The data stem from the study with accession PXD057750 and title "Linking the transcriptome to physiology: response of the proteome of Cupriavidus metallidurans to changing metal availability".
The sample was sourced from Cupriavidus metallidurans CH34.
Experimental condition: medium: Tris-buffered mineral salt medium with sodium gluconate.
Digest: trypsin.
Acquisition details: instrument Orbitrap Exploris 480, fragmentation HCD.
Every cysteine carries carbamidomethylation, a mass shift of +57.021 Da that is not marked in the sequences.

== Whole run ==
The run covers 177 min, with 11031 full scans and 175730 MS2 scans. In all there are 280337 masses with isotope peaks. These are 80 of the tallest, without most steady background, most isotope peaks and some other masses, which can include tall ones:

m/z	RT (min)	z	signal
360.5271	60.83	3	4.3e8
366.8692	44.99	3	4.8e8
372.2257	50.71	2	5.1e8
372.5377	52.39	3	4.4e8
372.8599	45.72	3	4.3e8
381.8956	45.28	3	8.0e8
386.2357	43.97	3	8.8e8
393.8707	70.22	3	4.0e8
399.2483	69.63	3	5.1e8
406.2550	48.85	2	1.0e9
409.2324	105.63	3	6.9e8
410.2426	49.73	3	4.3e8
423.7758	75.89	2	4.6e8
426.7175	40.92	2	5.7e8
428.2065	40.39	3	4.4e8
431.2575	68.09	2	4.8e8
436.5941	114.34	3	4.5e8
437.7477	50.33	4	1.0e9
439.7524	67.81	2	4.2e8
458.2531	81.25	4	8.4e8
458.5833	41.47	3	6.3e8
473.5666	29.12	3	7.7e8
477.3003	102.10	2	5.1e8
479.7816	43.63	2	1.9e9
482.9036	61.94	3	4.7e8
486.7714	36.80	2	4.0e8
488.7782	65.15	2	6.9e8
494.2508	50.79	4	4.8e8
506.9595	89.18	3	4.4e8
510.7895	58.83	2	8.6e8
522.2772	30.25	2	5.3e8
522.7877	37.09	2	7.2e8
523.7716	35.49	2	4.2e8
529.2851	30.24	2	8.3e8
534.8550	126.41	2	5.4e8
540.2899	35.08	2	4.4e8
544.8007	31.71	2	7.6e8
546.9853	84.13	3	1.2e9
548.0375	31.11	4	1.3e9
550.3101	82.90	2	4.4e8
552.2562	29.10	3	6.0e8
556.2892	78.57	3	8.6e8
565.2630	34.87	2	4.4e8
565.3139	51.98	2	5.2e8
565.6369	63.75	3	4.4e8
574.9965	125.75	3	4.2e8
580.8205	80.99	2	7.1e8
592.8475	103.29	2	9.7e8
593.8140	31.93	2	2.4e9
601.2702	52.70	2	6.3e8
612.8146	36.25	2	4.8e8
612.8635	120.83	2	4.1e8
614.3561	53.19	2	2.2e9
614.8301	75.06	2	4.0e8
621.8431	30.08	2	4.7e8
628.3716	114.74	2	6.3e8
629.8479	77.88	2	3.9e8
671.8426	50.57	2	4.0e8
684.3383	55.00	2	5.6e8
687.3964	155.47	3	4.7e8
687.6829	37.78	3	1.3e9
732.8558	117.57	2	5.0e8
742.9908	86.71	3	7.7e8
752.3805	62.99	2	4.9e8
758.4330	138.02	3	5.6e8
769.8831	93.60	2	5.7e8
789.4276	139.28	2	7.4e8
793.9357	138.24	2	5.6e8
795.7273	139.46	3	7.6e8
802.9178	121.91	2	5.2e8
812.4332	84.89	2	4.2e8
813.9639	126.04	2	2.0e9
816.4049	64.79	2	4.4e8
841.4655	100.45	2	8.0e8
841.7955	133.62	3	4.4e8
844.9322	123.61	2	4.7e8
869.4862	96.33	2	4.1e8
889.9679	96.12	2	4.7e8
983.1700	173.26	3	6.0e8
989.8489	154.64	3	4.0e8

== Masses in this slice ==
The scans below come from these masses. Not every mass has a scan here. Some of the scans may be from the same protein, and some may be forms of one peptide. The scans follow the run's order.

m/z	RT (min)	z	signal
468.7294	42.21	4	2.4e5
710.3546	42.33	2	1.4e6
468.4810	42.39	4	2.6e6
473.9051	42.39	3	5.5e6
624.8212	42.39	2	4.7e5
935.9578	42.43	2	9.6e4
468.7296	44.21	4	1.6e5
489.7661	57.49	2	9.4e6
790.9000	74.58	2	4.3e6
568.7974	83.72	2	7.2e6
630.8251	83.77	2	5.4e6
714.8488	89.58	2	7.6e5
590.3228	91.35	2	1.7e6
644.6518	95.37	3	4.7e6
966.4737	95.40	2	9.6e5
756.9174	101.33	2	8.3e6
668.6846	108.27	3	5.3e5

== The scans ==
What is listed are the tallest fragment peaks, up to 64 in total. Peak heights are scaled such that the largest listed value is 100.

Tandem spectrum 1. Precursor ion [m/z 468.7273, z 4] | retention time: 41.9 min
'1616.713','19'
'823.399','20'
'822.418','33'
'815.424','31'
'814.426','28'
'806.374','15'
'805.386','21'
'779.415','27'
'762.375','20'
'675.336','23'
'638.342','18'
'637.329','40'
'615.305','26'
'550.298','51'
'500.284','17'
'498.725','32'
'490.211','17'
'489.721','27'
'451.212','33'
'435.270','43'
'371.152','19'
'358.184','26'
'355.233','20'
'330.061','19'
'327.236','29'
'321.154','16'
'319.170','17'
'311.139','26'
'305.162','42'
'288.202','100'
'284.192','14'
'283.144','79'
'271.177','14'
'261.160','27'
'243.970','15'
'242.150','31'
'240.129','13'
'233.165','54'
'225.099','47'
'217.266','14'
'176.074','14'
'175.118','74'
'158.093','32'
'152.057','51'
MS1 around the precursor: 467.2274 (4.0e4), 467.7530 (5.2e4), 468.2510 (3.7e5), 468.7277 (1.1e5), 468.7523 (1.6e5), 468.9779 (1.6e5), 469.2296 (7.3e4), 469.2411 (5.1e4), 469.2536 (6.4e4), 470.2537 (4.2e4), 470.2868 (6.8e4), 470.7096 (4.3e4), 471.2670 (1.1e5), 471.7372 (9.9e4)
Call: SHDTKPNDTPAASN[Deamidated]FLR
ID confidence: near certain
Source protein: Glutamine--tRNA ligase (glnS, Q1LQ72)
Assignments:
175.118  y1
288.202  y2
435.270  y3
550.298  y4
637.329  y5
319.170  y5(2+)
779.415  y7
225.099  b2
498.725  b9(2+)
158.093  y1-17
271.177  y2-17
762.375  y7-17
489.721  b9-18(2+)
490.211  b9-17(2+)
233.165  internal FL-28
261.160  internal FL

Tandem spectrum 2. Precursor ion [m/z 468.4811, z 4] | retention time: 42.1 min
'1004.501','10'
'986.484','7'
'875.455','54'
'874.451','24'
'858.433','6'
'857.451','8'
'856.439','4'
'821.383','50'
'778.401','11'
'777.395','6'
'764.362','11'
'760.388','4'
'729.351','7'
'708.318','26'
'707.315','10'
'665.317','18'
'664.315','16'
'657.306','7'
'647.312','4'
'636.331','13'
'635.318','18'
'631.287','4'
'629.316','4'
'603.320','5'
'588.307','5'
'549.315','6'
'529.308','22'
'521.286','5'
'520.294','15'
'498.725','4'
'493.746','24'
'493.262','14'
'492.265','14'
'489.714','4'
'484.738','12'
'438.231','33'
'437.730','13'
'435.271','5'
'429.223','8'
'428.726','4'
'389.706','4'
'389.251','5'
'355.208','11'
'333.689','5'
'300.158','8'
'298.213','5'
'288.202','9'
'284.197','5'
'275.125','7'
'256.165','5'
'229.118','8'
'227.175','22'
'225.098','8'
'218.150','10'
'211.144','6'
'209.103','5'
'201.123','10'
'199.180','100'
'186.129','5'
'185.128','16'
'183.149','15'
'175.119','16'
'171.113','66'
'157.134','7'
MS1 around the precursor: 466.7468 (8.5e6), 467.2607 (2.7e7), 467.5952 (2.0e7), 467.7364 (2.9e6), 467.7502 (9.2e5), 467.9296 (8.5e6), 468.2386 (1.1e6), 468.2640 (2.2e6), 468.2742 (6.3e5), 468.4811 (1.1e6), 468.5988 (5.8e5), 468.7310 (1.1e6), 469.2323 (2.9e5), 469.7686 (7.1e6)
Against scan 1, this peptide measures about 0.98 Da lighter. Shared peaks include scan 1's b2, b9(2+), y1, y2 and y3. Shifted by that mass: that scan's y4 to 549.315.
Call: SHDTKPNDTPAASNFLR
ID confidence: very likely
Source protein: Glutamine--tRNA ligase (glnS, Q1LQ72)
Assignments:
175.119  y1
288.202  y2
435.271  y3
549.315  y4
225.098  b2
498.725  b9(2+)
489.714  b9-18(2+)
Probable second peptide in the scan: IIAVEPLGDHHAK/3 at m/z 467.26, with y2 218.150, b2 227.175, b3 298.213, y3 355.208, y4 492.265, y6 664.315, y7 777.395, y8 874.451

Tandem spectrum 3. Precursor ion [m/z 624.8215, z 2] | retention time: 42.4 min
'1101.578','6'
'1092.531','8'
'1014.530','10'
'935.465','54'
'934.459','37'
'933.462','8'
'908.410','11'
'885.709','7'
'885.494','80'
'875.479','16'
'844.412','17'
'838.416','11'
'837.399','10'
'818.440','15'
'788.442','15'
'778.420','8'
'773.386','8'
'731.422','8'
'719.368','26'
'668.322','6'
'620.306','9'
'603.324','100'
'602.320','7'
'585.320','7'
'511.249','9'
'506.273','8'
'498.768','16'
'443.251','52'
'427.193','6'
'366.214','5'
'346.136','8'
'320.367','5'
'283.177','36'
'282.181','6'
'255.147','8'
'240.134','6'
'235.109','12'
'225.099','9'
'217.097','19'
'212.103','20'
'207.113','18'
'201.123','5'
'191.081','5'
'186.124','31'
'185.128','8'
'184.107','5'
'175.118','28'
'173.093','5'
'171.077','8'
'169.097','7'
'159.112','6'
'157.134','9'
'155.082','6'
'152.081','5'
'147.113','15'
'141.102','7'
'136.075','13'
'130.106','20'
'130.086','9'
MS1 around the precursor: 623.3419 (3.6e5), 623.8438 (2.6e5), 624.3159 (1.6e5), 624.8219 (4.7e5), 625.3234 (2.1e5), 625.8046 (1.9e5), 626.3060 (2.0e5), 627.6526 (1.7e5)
Call: FSEPGKPSPFR
ID confidence: near certain
Source protein: Glutamine--tRNA ligase (glnS, Q1LQ72)
Assignments:
175.118  y1
506.273  y4
603.324  y5
731.422  y6
366.214  y6(2+)
788.442  y7
885.494  y8
443.251  y8(2+)
1014.530  y9
1101.578  y10
235.109  b2
585.320  y5-18
498.768  y9-18(2+)
217.097  b2-18
346.136  b3-18
207.113  a2
155.082  internal PG
186.124  internal GK
283.177  internal PGK

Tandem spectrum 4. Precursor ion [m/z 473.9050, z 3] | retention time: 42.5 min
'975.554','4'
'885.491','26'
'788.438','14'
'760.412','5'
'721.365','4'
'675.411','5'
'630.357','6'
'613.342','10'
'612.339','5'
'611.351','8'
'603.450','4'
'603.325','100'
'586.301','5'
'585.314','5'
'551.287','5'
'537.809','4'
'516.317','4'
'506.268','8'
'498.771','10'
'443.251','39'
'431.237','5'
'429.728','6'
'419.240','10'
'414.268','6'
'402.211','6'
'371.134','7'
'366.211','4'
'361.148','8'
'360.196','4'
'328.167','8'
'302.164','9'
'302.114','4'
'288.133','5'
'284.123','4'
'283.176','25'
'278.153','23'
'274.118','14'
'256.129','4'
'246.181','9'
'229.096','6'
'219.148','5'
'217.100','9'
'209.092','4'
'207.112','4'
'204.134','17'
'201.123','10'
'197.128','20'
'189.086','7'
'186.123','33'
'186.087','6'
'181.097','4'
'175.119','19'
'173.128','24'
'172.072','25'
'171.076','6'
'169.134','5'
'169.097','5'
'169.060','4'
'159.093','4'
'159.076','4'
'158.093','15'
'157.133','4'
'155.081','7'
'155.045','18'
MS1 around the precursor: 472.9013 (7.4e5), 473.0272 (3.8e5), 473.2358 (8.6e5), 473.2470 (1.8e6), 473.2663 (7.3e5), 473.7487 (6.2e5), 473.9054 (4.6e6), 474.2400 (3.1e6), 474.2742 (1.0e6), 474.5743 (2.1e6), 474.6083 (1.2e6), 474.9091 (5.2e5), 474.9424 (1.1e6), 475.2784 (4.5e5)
Against scan 3, the neutral mass is about 171.06 Da heavier. The two peak together, so the shorter may have broken off the longer in the ion source. The peaks in common include that scan's y1, y4, y5, y6(2+), y7, y8 and y8(2+).
Call: GNFSEPGKPSPFR
ID confidence: near certain
Source protein: Glutamine--tRNA ligase (glnS, Q1LQ72)
Assignments:
175.119  y1
419.240  y3
506.268  y4
603.325  y5
302.164  y5(2+)
366.211  y6(2+)
788.438  y7
885.491  y8
443.251  y8(2+)
551.287  y10(2+)
172.072  b2
158.093  y1-17
402.211  y3-17
585.314  y5-18
586.301  y5-17
498.771  y9-18(2+)
155.045  b2-17
302.114  b3-17
155.081  internal PG
186.123  internal GK
283.176  internal PGK
284.123  internal EPG

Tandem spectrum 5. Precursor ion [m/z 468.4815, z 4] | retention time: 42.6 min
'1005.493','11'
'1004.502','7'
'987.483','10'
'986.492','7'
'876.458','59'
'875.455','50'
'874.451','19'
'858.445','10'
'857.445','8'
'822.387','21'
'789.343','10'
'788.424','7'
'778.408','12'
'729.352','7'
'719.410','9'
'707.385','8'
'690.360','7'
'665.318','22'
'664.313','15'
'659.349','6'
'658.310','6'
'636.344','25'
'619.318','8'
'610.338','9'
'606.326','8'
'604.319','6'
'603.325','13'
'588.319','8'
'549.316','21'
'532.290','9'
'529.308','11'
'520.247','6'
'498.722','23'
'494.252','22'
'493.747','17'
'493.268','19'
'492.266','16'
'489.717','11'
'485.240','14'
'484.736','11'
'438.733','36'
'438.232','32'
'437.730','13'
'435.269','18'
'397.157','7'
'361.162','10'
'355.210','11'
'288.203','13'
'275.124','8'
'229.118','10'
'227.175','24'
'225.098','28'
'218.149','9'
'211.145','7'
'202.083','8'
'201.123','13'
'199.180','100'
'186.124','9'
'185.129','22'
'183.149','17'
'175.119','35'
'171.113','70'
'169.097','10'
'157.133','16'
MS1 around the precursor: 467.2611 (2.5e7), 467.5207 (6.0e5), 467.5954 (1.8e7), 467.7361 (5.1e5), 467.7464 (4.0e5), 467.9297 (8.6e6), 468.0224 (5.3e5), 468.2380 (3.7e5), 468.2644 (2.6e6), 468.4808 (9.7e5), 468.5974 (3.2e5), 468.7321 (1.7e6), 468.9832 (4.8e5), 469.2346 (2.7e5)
Same precursor as scan 2 and at about the same time. Shared peaks include scan 2's b2, b9(2+), y1, y2, y3 and y4.
Call: SHDTKPNDTPAASNFLR
ID confidence: near certain
Source protein: Glutamine--tRNA ligase (glnS, Q1LQ72)
Assignments:
175.119  y1
288.203  y2
435.269  y3
549.316  y4
636.344  y5
707.385  y6
778.408  y7
438.232  y8(2+)
225.098  b2
498.722  b9(2+)
532.290  y4-17
619.318  y5-17
690.360  y6-17
858.445  y8-17
489.717  b9-18(2+)
438.733  y8(2+) iso1
Probable second peptide in the scan: IIAVEPLGDHHAK/3 at m/z 467.26, with y2 218.149, b2 227.175, y3 355.210, y4 492.266, y6 664.313, y8 874.451

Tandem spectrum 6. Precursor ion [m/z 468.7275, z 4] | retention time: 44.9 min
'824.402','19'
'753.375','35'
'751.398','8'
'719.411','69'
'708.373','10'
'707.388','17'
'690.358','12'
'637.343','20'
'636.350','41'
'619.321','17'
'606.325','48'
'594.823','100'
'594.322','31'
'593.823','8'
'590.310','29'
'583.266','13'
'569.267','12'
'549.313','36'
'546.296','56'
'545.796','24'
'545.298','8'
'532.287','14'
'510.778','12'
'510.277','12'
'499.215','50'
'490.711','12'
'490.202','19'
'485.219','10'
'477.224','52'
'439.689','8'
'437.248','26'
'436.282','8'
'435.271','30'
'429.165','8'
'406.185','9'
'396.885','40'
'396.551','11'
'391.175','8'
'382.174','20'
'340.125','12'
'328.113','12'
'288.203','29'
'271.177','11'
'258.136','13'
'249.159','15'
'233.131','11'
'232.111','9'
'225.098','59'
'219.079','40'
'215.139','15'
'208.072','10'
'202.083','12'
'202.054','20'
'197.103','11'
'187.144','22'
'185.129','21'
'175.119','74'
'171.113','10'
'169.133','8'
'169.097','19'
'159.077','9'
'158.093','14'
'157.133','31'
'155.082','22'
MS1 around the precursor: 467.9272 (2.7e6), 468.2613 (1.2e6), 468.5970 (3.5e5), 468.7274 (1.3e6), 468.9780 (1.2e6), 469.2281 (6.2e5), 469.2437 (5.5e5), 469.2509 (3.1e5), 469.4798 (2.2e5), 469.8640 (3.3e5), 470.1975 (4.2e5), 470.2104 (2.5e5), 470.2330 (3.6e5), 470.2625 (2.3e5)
The same precursor as scan 1, but 3 min later. A modification may sit on another residue here, which would move the fragments between the two sites. Recurring here: that scan's b2, y1, y2 and y3.
Call: SHDTKPN[Deamidated]DTPAASNFLR
ID confidence: very likely
Source protein: Glutamine--tRNA ligase (glnS, Q1LQ72)
Assignments:
175.119  y1
288.203  y2
435.271  y3
549.313  y4
636.350  y5
707.388  y6
824.402  y15(2+)
225.098  b2
340.125  b3
569.267  b5
391.175  b7(2+)
499.215  b9(2+)
583.266  b11(2+)
158.093  y1-17
271.177  y2-17
532.287  y4-17
619.321  y5-17
690.358  y6-17
382.174  b7-18(2+)
439.689  b8-18(2+)
197.103  a2
328.113  internal PN[Deamidated]D
429.165  internal PN[Deamidated]DT

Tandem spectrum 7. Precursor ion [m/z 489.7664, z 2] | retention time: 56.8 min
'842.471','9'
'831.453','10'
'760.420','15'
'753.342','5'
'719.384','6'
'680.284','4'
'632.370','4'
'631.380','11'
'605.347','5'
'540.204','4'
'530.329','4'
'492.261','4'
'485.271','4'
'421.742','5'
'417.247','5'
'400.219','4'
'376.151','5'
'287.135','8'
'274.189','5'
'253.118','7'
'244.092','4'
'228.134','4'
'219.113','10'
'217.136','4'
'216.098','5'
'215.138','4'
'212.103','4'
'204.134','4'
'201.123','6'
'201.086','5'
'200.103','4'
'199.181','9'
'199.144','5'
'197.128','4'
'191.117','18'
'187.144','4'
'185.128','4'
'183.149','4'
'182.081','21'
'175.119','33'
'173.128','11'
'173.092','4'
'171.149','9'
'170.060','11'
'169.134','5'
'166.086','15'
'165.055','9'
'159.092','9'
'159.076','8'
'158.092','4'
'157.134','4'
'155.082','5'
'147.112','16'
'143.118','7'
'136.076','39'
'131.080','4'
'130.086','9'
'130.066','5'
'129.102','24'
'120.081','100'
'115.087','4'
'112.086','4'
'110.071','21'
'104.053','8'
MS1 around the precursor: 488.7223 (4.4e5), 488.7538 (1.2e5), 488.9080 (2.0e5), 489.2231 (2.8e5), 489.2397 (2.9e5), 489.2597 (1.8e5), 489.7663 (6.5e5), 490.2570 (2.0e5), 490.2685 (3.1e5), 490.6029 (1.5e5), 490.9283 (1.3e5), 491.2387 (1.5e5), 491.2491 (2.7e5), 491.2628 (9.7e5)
Call: FAETLIER
ID confidence: near certain
Source protein: Glutamine--tRNA ligase (glnS, Q1LQ72)
Assignments:
175.119  y1
417.247  y3
530.329  y4
631.380  y5
760.420  y6
831.453  y7
219.113  b2
158.092  y1-17
287.135  y2-17
400.219  y3-17
191.117  a2
112.086  imm R-17
120.081  imm F

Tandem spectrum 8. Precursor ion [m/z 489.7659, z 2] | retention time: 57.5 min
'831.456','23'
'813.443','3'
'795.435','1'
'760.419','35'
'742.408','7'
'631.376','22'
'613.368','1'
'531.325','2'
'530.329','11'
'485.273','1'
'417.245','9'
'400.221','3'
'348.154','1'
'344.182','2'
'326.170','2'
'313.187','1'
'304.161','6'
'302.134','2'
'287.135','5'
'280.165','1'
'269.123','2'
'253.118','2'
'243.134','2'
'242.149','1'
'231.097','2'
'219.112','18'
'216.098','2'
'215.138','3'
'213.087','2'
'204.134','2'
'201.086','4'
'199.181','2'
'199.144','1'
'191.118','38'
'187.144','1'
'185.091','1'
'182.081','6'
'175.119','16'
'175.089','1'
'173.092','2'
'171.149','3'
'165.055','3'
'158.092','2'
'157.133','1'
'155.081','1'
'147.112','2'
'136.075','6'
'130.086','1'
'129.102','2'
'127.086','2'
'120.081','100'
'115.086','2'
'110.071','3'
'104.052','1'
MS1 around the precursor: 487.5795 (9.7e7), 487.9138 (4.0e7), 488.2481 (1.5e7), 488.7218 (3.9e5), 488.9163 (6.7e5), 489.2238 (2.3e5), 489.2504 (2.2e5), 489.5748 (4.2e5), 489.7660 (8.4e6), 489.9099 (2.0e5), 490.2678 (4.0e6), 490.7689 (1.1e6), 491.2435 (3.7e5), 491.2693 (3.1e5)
Same precursor as scan 7. Shared peaks include scan 7's b2, y1, y3, y4, y5, y6 and y7.
Call: FAETLIER
ID confidence: near certain
Source protein: Glutamine--tRNA ligase (glnS, Q1LQ72)
Assignments:
175.119  y1
304.161  y2
417.245  y3
530.329  y4
631.376  y5
760.419  y6
831.456  y7
219.112  b2
348.154  b3
158.092  y1-17
287.135  y2-17
400.221  y3-17
613.368  y5-18
742.408  y6-18
813.443  y7-18
191.118  a2
173.092  internal AE-28
187.144  internal TL-28
201.086  internal AE
213.087  internal ET-18
215.138  internal TL
231.097  internal ET
243.134  internal IE
302.134  internal AET
326.170  internal ETL-18
344.182  internal ETL
120.081  imm F

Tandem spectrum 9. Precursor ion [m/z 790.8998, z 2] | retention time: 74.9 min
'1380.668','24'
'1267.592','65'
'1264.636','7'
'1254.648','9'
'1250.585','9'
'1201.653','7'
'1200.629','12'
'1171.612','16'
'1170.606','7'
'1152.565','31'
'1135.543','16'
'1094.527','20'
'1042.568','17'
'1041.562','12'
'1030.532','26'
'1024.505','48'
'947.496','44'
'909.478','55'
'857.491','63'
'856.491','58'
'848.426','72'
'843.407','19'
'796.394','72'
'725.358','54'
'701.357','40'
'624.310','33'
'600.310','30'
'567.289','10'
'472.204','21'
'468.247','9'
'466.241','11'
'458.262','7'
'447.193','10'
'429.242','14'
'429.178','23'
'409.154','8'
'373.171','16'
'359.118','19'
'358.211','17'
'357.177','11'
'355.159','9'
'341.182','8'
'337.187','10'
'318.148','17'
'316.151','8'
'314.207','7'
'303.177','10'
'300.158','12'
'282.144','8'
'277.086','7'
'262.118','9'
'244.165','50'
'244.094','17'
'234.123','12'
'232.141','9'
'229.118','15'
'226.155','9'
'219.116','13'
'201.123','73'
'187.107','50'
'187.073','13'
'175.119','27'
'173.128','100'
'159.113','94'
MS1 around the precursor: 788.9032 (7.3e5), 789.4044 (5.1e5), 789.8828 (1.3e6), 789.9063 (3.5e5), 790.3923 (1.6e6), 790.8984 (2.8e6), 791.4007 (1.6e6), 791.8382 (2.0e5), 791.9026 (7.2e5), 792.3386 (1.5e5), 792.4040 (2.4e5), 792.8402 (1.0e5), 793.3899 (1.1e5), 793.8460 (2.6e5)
Call: SIIDQDLATGTYAGR
ID confidence: near certain
Source protein: Glutamine--tRNA ligase (glnS, Q1LQ72)
Assignments:
175.119  y1
232.141  y2
303.177  y3
466.241  y4
567.289  y5
624.310  y6
725.358  y7
796.394  y8
909.478  y9
1024.505  y10
1152.565  y11
1267.592  y12
1380.668  y13
201.123  b2
314.207  b3
1135.543  y11-17
173.128  a2
229.118  internal ID
244.094  internal DQ
300.158  internal DLA
357.177  internal IDQ
359.118  internal DQD
472.204  internal IDQD
Probable second peptide in the scan: NFM[Oxidation]EGQPSIEAAIR/2 at m/z 789.88, with b2 262.118, b3 409.154, y8 856.491, y10 1041.562, y11 1170.606

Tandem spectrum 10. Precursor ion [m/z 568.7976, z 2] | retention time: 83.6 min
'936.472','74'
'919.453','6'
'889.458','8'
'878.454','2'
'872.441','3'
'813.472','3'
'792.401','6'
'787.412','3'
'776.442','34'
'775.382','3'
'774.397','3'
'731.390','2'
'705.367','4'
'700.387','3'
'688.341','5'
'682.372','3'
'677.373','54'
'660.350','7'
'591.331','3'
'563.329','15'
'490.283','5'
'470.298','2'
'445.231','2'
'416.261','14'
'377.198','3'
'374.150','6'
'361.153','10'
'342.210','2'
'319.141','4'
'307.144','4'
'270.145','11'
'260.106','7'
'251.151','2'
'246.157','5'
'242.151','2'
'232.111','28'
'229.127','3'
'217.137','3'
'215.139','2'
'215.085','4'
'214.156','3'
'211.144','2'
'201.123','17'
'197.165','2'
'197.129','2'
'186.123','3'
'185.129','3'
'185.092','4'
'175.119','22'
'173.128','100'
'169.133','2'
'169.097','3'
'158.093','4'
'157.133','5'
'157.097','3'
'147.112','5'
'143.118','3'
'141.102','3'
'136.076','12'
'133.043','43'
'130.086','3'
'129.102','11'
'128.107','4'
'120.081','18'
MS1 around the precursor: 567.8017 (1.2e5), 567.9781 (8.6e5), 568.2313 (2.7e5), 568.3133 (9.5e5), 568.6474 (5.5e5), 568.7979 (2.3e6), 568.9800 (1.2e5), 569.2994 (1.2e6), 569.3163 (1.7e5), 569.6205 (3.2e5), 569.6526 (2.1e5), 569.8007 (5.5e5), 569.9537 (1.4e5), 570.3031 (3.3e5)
Call: SICVNFGLAR
ID confidence: near certain
Source protein: Glutamine--tRNA ligase (glnS, Q1LQ72)
Assignments:
175.119  y1
246.157  y2
416.261  y4
563.329  y5
677.373  y6
776.442  y7
936.472  y8
201.123  b2
361.153  b3
158.093  y1-17
229.127  y2-17
342.210  y3-17
660.350  y6-17
919.453  y8-17
173.128  a2
157.133  internal LA-28
185.129  internal LA
232.111  internal CV-28
242.151  internal GLA
260.106  internal CV
319.141  internal NFG
374.150  internal CVN
120.081  imm F
133.043  imm C(cam)
Probable second peptide in the scan: KLLDETLPSNTLMAR/3 at m/z 567.98, with y3 377.198, b4 470.298, y4 490.283, y5 591.331, b6 700.387, y6 705.367, y7 792.401, b7 813.472, y8 889.458

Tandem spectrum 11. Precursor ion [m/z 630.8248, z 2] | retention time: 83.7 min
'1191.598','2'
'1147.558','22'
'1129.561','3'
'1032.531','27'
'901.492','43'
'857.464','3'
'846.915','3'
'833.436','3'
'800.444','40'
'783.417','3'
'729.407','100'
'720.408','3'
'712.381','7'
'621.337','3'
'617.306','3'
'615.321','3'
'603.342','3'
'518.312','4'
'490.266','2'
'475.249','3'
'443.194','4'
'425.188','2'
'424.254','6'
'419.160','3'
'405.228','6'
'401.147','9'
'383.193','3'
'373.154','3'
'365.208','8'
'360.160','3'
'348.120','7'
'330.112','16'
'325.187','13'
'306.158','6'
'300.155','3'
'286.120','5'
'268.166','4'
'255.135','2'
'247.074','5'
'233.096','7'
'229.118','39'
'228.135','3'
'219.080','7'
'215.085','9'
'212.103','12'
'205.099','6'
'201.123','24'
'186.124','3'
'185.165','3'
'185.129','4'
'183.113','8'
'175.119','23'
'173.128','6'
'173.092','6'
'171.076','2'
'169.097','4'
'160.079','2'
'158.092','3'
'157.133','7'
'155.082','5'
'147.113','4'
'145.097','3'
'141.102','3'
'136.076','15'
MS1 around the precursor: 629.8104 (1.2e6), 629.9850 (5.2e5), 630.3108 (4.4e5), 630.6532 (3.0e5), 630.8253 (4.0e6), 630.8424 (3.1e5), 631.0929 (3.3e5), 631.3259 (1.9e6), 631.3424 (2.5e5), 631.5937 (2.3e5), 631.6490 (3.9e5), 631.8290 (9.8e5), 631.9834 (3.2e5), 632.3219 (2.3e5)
Call: IDMTAPNIVMR
ID confidence: near certain
Source protein: Glutamine--tRNA ligase (glnS, Q1LQ72)
Assignments:
175.119  y1
306.158  y2
405.228  y3
518.312  y4
729.407  y6
365.208  y6(2+)
800.444  y7
901.492  y8
1032.531  y9
1147.558  y10
229.118  b2
360.160  b3
158.092  y1-17
712.381  y6-17
783.417  y7-17
443.194  b4-18
201.123  a2
141.102  internal AP-28
145.097  internal TA-28
155.082  internal TA-18
169.097  internal AP
173.092  internal TA
205.099  internal MT-28
212.103  internal PN
215.085  internal MT-18
219.080  internal DM-28
228.135  internal NI
233.096  internal MT
247.074  internal DM
325.187  internal PNI
330.112  internal DMT-18
348.120  internal DMT
419.160  internal DMTA
424.254  internal PNIV

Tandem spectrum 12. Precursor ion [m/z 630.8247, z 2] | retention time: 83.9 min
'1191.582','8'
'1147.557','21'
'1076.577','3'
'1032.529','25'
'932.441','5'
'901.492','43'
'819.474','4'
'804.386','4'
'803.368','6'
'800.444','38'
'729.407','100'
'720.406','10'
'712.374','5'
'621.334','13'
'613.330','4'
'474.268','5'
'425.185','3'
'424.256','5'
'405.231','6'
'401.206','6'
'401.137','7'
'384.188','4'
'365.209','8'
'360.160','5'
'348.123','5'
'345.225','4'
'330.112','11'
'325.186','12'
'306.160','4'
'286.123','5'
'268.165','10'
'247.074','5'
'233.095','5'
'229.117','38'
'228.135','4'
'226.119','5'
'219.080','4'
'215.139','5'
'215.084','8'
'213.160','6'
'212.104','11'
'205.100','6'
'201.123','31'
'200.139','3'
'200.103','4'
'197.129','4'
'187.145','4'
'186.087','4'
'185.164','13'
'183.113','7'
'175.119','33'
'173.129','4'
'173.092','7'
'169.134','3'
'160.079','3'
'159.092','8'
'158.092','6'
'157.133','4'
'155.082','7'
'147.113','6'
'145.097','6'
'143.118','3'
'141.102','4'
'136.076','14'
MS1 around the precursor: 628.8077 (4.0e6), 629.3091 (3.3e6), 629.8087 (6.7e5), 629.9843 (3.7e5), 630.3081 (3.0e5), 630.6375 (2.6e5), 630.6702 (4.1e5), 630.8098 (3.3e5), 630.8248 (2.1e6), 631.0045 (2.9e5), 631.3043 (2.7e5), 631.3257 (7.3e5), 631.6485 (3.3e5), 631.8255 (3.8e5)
Same precursor as scan 11 and at about the same time. Recurring here: scan 11's y2, y3, y6, y6(2+), y7, y8, y9 and y10.
Call: IDMTAPNIVMR
ID confidence: near certain
Source protein: Glutamine--tRNA ligase (glnS, Q1LQ72)
Assignments:
175.119  y1
306.160  y2
405.231  y3
729.407  y6
365.209  y6(2+)
800.444  y7
901.492  y8
1032.529  y9
1147.557  y10
229.117  b2
360.160  b3
158.092  y1-17
712.374  y6-17
201.123  a2
145.097  internal TA-28
155.082  internal TA-18
173.092  internal TA
185.164  internal IV-28
200.139  internal NI-28
205.100  internal MT-28
212.104  internal PN
213.160  internal IV
215.084  internal MT-18
219.080  internal DM-28
228.135  internal NI
233.095  internal MT
247.074  internal DM
325.186  internal PNI
330.112  internal DMT-18
348.123  internal DMT
384.188  internal TAPN
424.256  internal PNIV

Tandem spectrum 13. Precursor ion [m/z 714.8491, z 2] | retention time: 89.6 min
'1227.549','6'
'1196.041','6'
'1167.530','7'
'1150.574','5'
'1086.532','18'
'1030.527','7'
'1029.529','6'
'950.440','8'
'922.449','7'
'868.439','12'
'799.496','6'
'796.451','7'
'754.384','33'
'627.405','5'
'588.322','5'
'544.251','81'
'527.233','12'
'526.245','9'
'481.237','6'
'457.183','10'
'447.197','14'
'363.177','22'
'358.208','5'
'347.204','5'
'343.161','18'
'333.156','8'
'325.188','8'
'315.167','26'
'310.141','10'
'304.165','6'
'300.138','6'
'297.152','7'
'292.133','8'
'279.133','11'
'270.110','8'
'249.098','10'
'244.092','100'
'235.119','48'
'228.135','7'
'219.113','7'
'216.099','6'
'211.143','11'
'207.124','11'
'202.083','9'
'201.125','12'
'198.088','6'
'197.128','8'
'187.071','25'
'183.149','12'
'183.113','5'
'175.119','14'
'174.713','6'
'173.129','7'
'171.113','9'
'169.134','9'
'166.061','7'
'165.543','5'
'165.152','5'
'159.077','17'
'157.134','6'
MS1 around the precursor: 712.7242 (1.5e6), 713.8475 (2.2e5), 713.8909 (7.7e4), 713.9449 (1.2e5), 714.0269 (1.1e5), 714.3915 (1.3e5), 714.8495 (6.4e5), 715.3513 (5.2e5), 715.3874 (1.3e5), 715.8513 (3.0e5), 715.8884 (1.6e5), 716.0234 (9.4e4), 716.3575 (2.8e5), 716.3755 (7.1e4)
Call: DAGVFANPLPHQY
ID confidence: near certain
Source protein: Glutamine--tRNA ligase (glnS, Q1LQ72)
Assignments:
310.141  y2
447.197  y3
544.251  y4
754.384  y6
868.439  y7
1086.532  y9
187.071  b2
244.092  b3
343.161  b4
922.449  y8-17
159.077  a2
216.099  a3
315.167  a4
183.149  internal PL-28
207.124  internal PH-28
211.143  internal PL
219.113  internal FA
228.135  internal AGV
235.119  internal PH
304.165  internal GVF
325.188  internal NPL
333.156  internal FAN
363.177  internal PHQ

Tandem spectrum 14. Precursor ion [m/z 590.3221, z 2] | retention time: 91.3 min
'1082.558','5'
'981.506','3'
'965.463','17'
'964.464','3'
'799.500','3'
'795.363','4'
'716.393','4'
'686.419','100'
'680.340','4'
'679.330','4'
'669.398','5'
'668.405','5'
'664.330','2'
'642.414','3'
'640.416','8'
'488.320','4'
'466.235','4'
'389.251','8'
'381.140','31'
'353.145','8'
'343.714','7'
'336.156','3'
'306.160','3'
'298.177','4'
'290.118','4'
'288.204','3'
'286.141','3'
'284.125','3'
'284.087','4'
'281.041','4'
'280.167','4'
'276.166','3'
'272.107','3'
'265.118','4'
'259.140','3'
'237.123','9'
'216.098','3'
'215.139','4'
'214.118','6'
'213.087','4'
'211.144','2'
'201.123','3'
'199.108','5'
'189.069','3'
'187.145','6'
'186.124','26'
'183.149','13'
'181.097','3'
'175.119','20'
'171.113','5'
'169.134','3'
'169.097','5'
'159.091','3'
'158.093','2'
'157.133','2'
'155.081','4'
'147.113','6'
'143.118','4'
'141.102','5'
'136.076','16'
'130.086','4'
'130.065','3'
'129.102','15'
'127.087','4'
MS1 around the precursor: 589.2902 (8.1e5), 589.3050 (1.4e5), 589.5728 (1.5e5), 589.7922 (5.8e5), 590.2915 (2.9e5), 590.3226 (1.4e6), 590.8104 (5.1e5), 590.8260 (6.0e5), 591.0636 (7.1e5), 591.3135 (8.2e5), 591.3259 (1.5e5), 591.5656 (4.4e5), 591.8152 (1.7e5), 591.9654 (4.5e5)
Call: [Gln->pyro-Glu]-QGDPLPTVITR
ID confidence: near certain
Source protein: Glutamine--tRNA ligase (glnS, Q1LQ72)
Assignments:
175.119  y1
276.166  y2
389.251  y3
488.320  y4
686.419  y6
343.714  y6(2+)
799.500  y7
284.087  b3
381.140  b4
158.093  y1-17
259.140  y2-17
668.405  y6-18
669.398  y6-17
353.145  a4
171.113  internal PT-28
181.097  internal PT-18
183.149  internal PL-28
187.145  internal IT-28
199.108  internal PT
201.123  internal TV
211.144  internal PL
213.087  internal DP
215.139  internal IT
280.167  internal PTV-18
298.177  internal PTV
Probable second peptide in the scan: TYATNILGMTLVTHQTGPEGKK/4 at m/z 590.81, with y1 147.113, b2 265.118, b3 336.156, b6 664.330, y7 716.393, y9 981.506, y10 1082.558

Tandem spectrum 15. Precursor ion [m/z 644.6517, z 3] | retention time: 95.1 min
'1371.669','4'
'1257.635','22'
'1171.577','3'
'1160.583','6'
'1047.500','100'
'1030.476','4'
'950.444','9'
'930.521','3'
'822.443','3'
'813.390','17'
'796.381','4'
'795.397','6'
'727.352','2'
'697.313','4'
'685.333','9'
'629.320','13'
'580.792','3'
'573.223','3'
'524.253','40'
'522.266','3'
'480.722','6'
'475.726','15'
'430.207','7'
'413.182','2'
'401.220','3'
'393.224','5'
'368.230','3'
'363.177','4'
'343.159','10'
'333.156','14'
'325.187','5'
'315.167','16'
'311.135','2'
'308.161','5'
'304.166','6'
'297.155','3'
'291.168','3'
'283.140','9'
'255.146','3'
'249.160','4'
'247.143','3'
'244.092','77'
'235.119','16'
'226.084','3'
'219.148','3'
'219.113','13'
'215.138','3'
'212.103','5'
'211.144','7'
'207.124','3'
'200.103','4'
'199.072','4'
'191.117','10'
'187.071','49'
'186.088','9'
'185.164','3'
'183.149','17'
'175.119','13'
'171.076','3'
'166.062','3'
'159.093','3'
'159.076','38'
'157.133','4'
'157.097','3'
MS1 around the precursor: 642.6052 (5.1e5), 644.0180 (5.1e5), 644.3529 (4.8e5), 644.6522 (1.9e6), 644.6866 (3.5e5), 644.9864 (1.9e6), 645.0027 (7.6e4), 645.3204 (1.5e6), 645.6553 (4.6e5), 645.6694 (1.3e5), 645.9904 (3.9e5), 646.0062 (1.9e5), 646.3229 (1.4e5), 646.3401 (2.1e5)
Against scan 13, the neutral mass is about 503.25 Da heavier. The peaks in common include scan 13's b2, b3 and b4. Moved by the same mass: that scan's y2 to 813.390 (y6 here), y3 to 950.444 (y7 here), y4 to 1047.500 (y8 here), y6 to 1257.635 (y10 here), y7 to 1371.669 (y11 here).
Call: DAGVFANPLPHQYEFAR
ID confidence: near certain
Source protein: Glutamine--tRNA ligase (glnS, Q1LQ72)
Assignments:
175.119  y1
393.224  y3
522.266  y4
685.333  y5
813.390  y6
950.444  y7
475.726  y7(2+)
1047.500  y8
524.253  y8(2+)
1160.583  y9
580.792  y9(2+)
1257.635  y10
629.320  y10(2+)
1371.669  y11
795.397  y13(2+)
187.071  b2
244.092  b3
343.159  b4
1030.476  y8-17
226.084  b3-18
159.076  a2
315.167  a4
157.097  internal GV
183.149  internal PL-28
186.088  internal AN
191.117  internal FA-28
207.124  internal PH-28
211.144  internal PL
212.103  internal NP
219.113  internal FA
219.148  internal VF-28
235.119  internal PH
247.143  internal VF
283.140  internal ANP
304.166  internal GVF
325.187  internal NPL
333.156  internal FAN
363.177  internal PHQ
430.207  internal FANP

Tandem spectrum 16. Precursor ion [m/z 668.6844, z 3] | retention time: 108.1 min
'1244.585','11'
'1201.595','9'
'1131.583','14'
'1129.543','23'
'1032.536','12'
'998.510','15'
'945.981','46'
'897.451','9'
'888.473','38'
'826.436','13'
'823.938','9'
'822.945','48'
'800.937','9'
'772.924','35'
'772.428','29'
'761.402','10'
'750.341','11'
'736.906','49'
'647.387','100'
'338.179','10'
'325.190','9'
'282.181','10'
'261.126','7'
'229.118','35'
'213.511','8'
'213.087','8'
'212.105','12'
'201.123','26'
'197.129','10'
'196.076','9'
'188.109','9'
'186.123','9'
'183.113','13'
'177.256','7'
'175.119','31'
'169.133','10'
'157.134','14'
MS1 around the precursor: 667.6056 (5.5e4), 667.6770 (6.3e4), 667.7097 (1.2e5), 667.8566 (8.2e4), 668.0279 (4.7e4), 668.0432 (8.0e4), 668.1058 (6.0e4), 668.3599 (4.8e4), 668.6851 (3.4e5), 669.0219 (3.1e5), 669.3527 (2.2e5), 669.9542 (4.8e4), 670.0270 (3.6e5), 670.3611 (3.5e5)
Compared with scan 11, the neutral mass is about 743.40 Da heavier. Recurring here: scan 11's b2 and y1. Shifted by that mass, divided by the ion's charge: scan 11's y6(2+) to 736.906 (y12(2+) here).
Call: IDMTAPNIVMRDPVLYR
ID confidence: near certain
Source protein: Glutamine--tRNA ligase (glnS, Q1LQ72)
Assignments:
175.119  y1
338.179  y2
647.387  y5
736.906  y12(2+)
772.428  y13(2+)
822.945  y14(2+)
888.473  y15(2+)
945.981  y16(2+)
229.118  b2
1032.536  y8-17
201.123  a2
169.133  internal PV-28
197.129  internal PV
212.105  internal PN
213.087  internal DP
325.190  internal PNI
772.924  y13(2+) iso1

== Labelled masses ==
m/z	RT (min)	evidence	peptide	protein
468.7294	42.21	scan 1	SHDTKPNDTPAASN[Deamidated]FLR	glnS
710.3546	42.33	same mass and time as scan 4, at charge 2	GNFSEPGKPSPFR	glnS
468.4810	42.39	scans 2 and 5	SHDTKPNDTPAASNFLR	glnS
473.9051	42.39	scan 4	GNFSEPGKPSPFR	glnS
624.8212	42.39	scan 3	FSEPGKPSPFR	glnS
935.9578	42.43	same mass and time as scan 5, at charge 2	SHDTKPNDTPAASNFLR	glnS
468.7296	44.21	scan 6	SHDTKPN[Deamidated]DTPAASNFLR	glnS
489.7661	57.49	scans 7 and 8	FAETLIER	glnS
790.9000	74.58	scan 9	SIIDQDLATGTYAGR	glnS
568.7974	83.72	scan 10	SICVNFGLAR	glnS
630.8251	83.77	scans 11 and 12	IDMTAPNIVMR	glnS
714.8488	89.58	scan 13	DAGVFANPLPHQY	glnS
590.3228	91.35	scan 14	[Gln->pyro-Glu]-QGDPLPTVITR	glnS
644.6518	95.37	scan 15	DAGVFANPLPHQYEFAR	glnS
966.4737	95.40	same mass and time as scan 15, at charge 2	DAGVFANPLPHQYEFAR	glnS
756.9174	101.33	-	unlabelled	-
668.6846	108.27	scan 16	IDMTAPNIVMRDPVLYR	glnS

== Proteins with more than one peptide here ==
- Scans 1, 2, 3, 4, 5, 6, 7, 8, 9, 10, 11, 12, 13, 14, 15 and 16: 11 peptides of Glutamine--tRNA ligase (glnS, Q1LQ72). These scans cover residues 2-33, 37-47, 63-72, 133-140, 158-170, 200-216 and 273-289 of its 582 residues.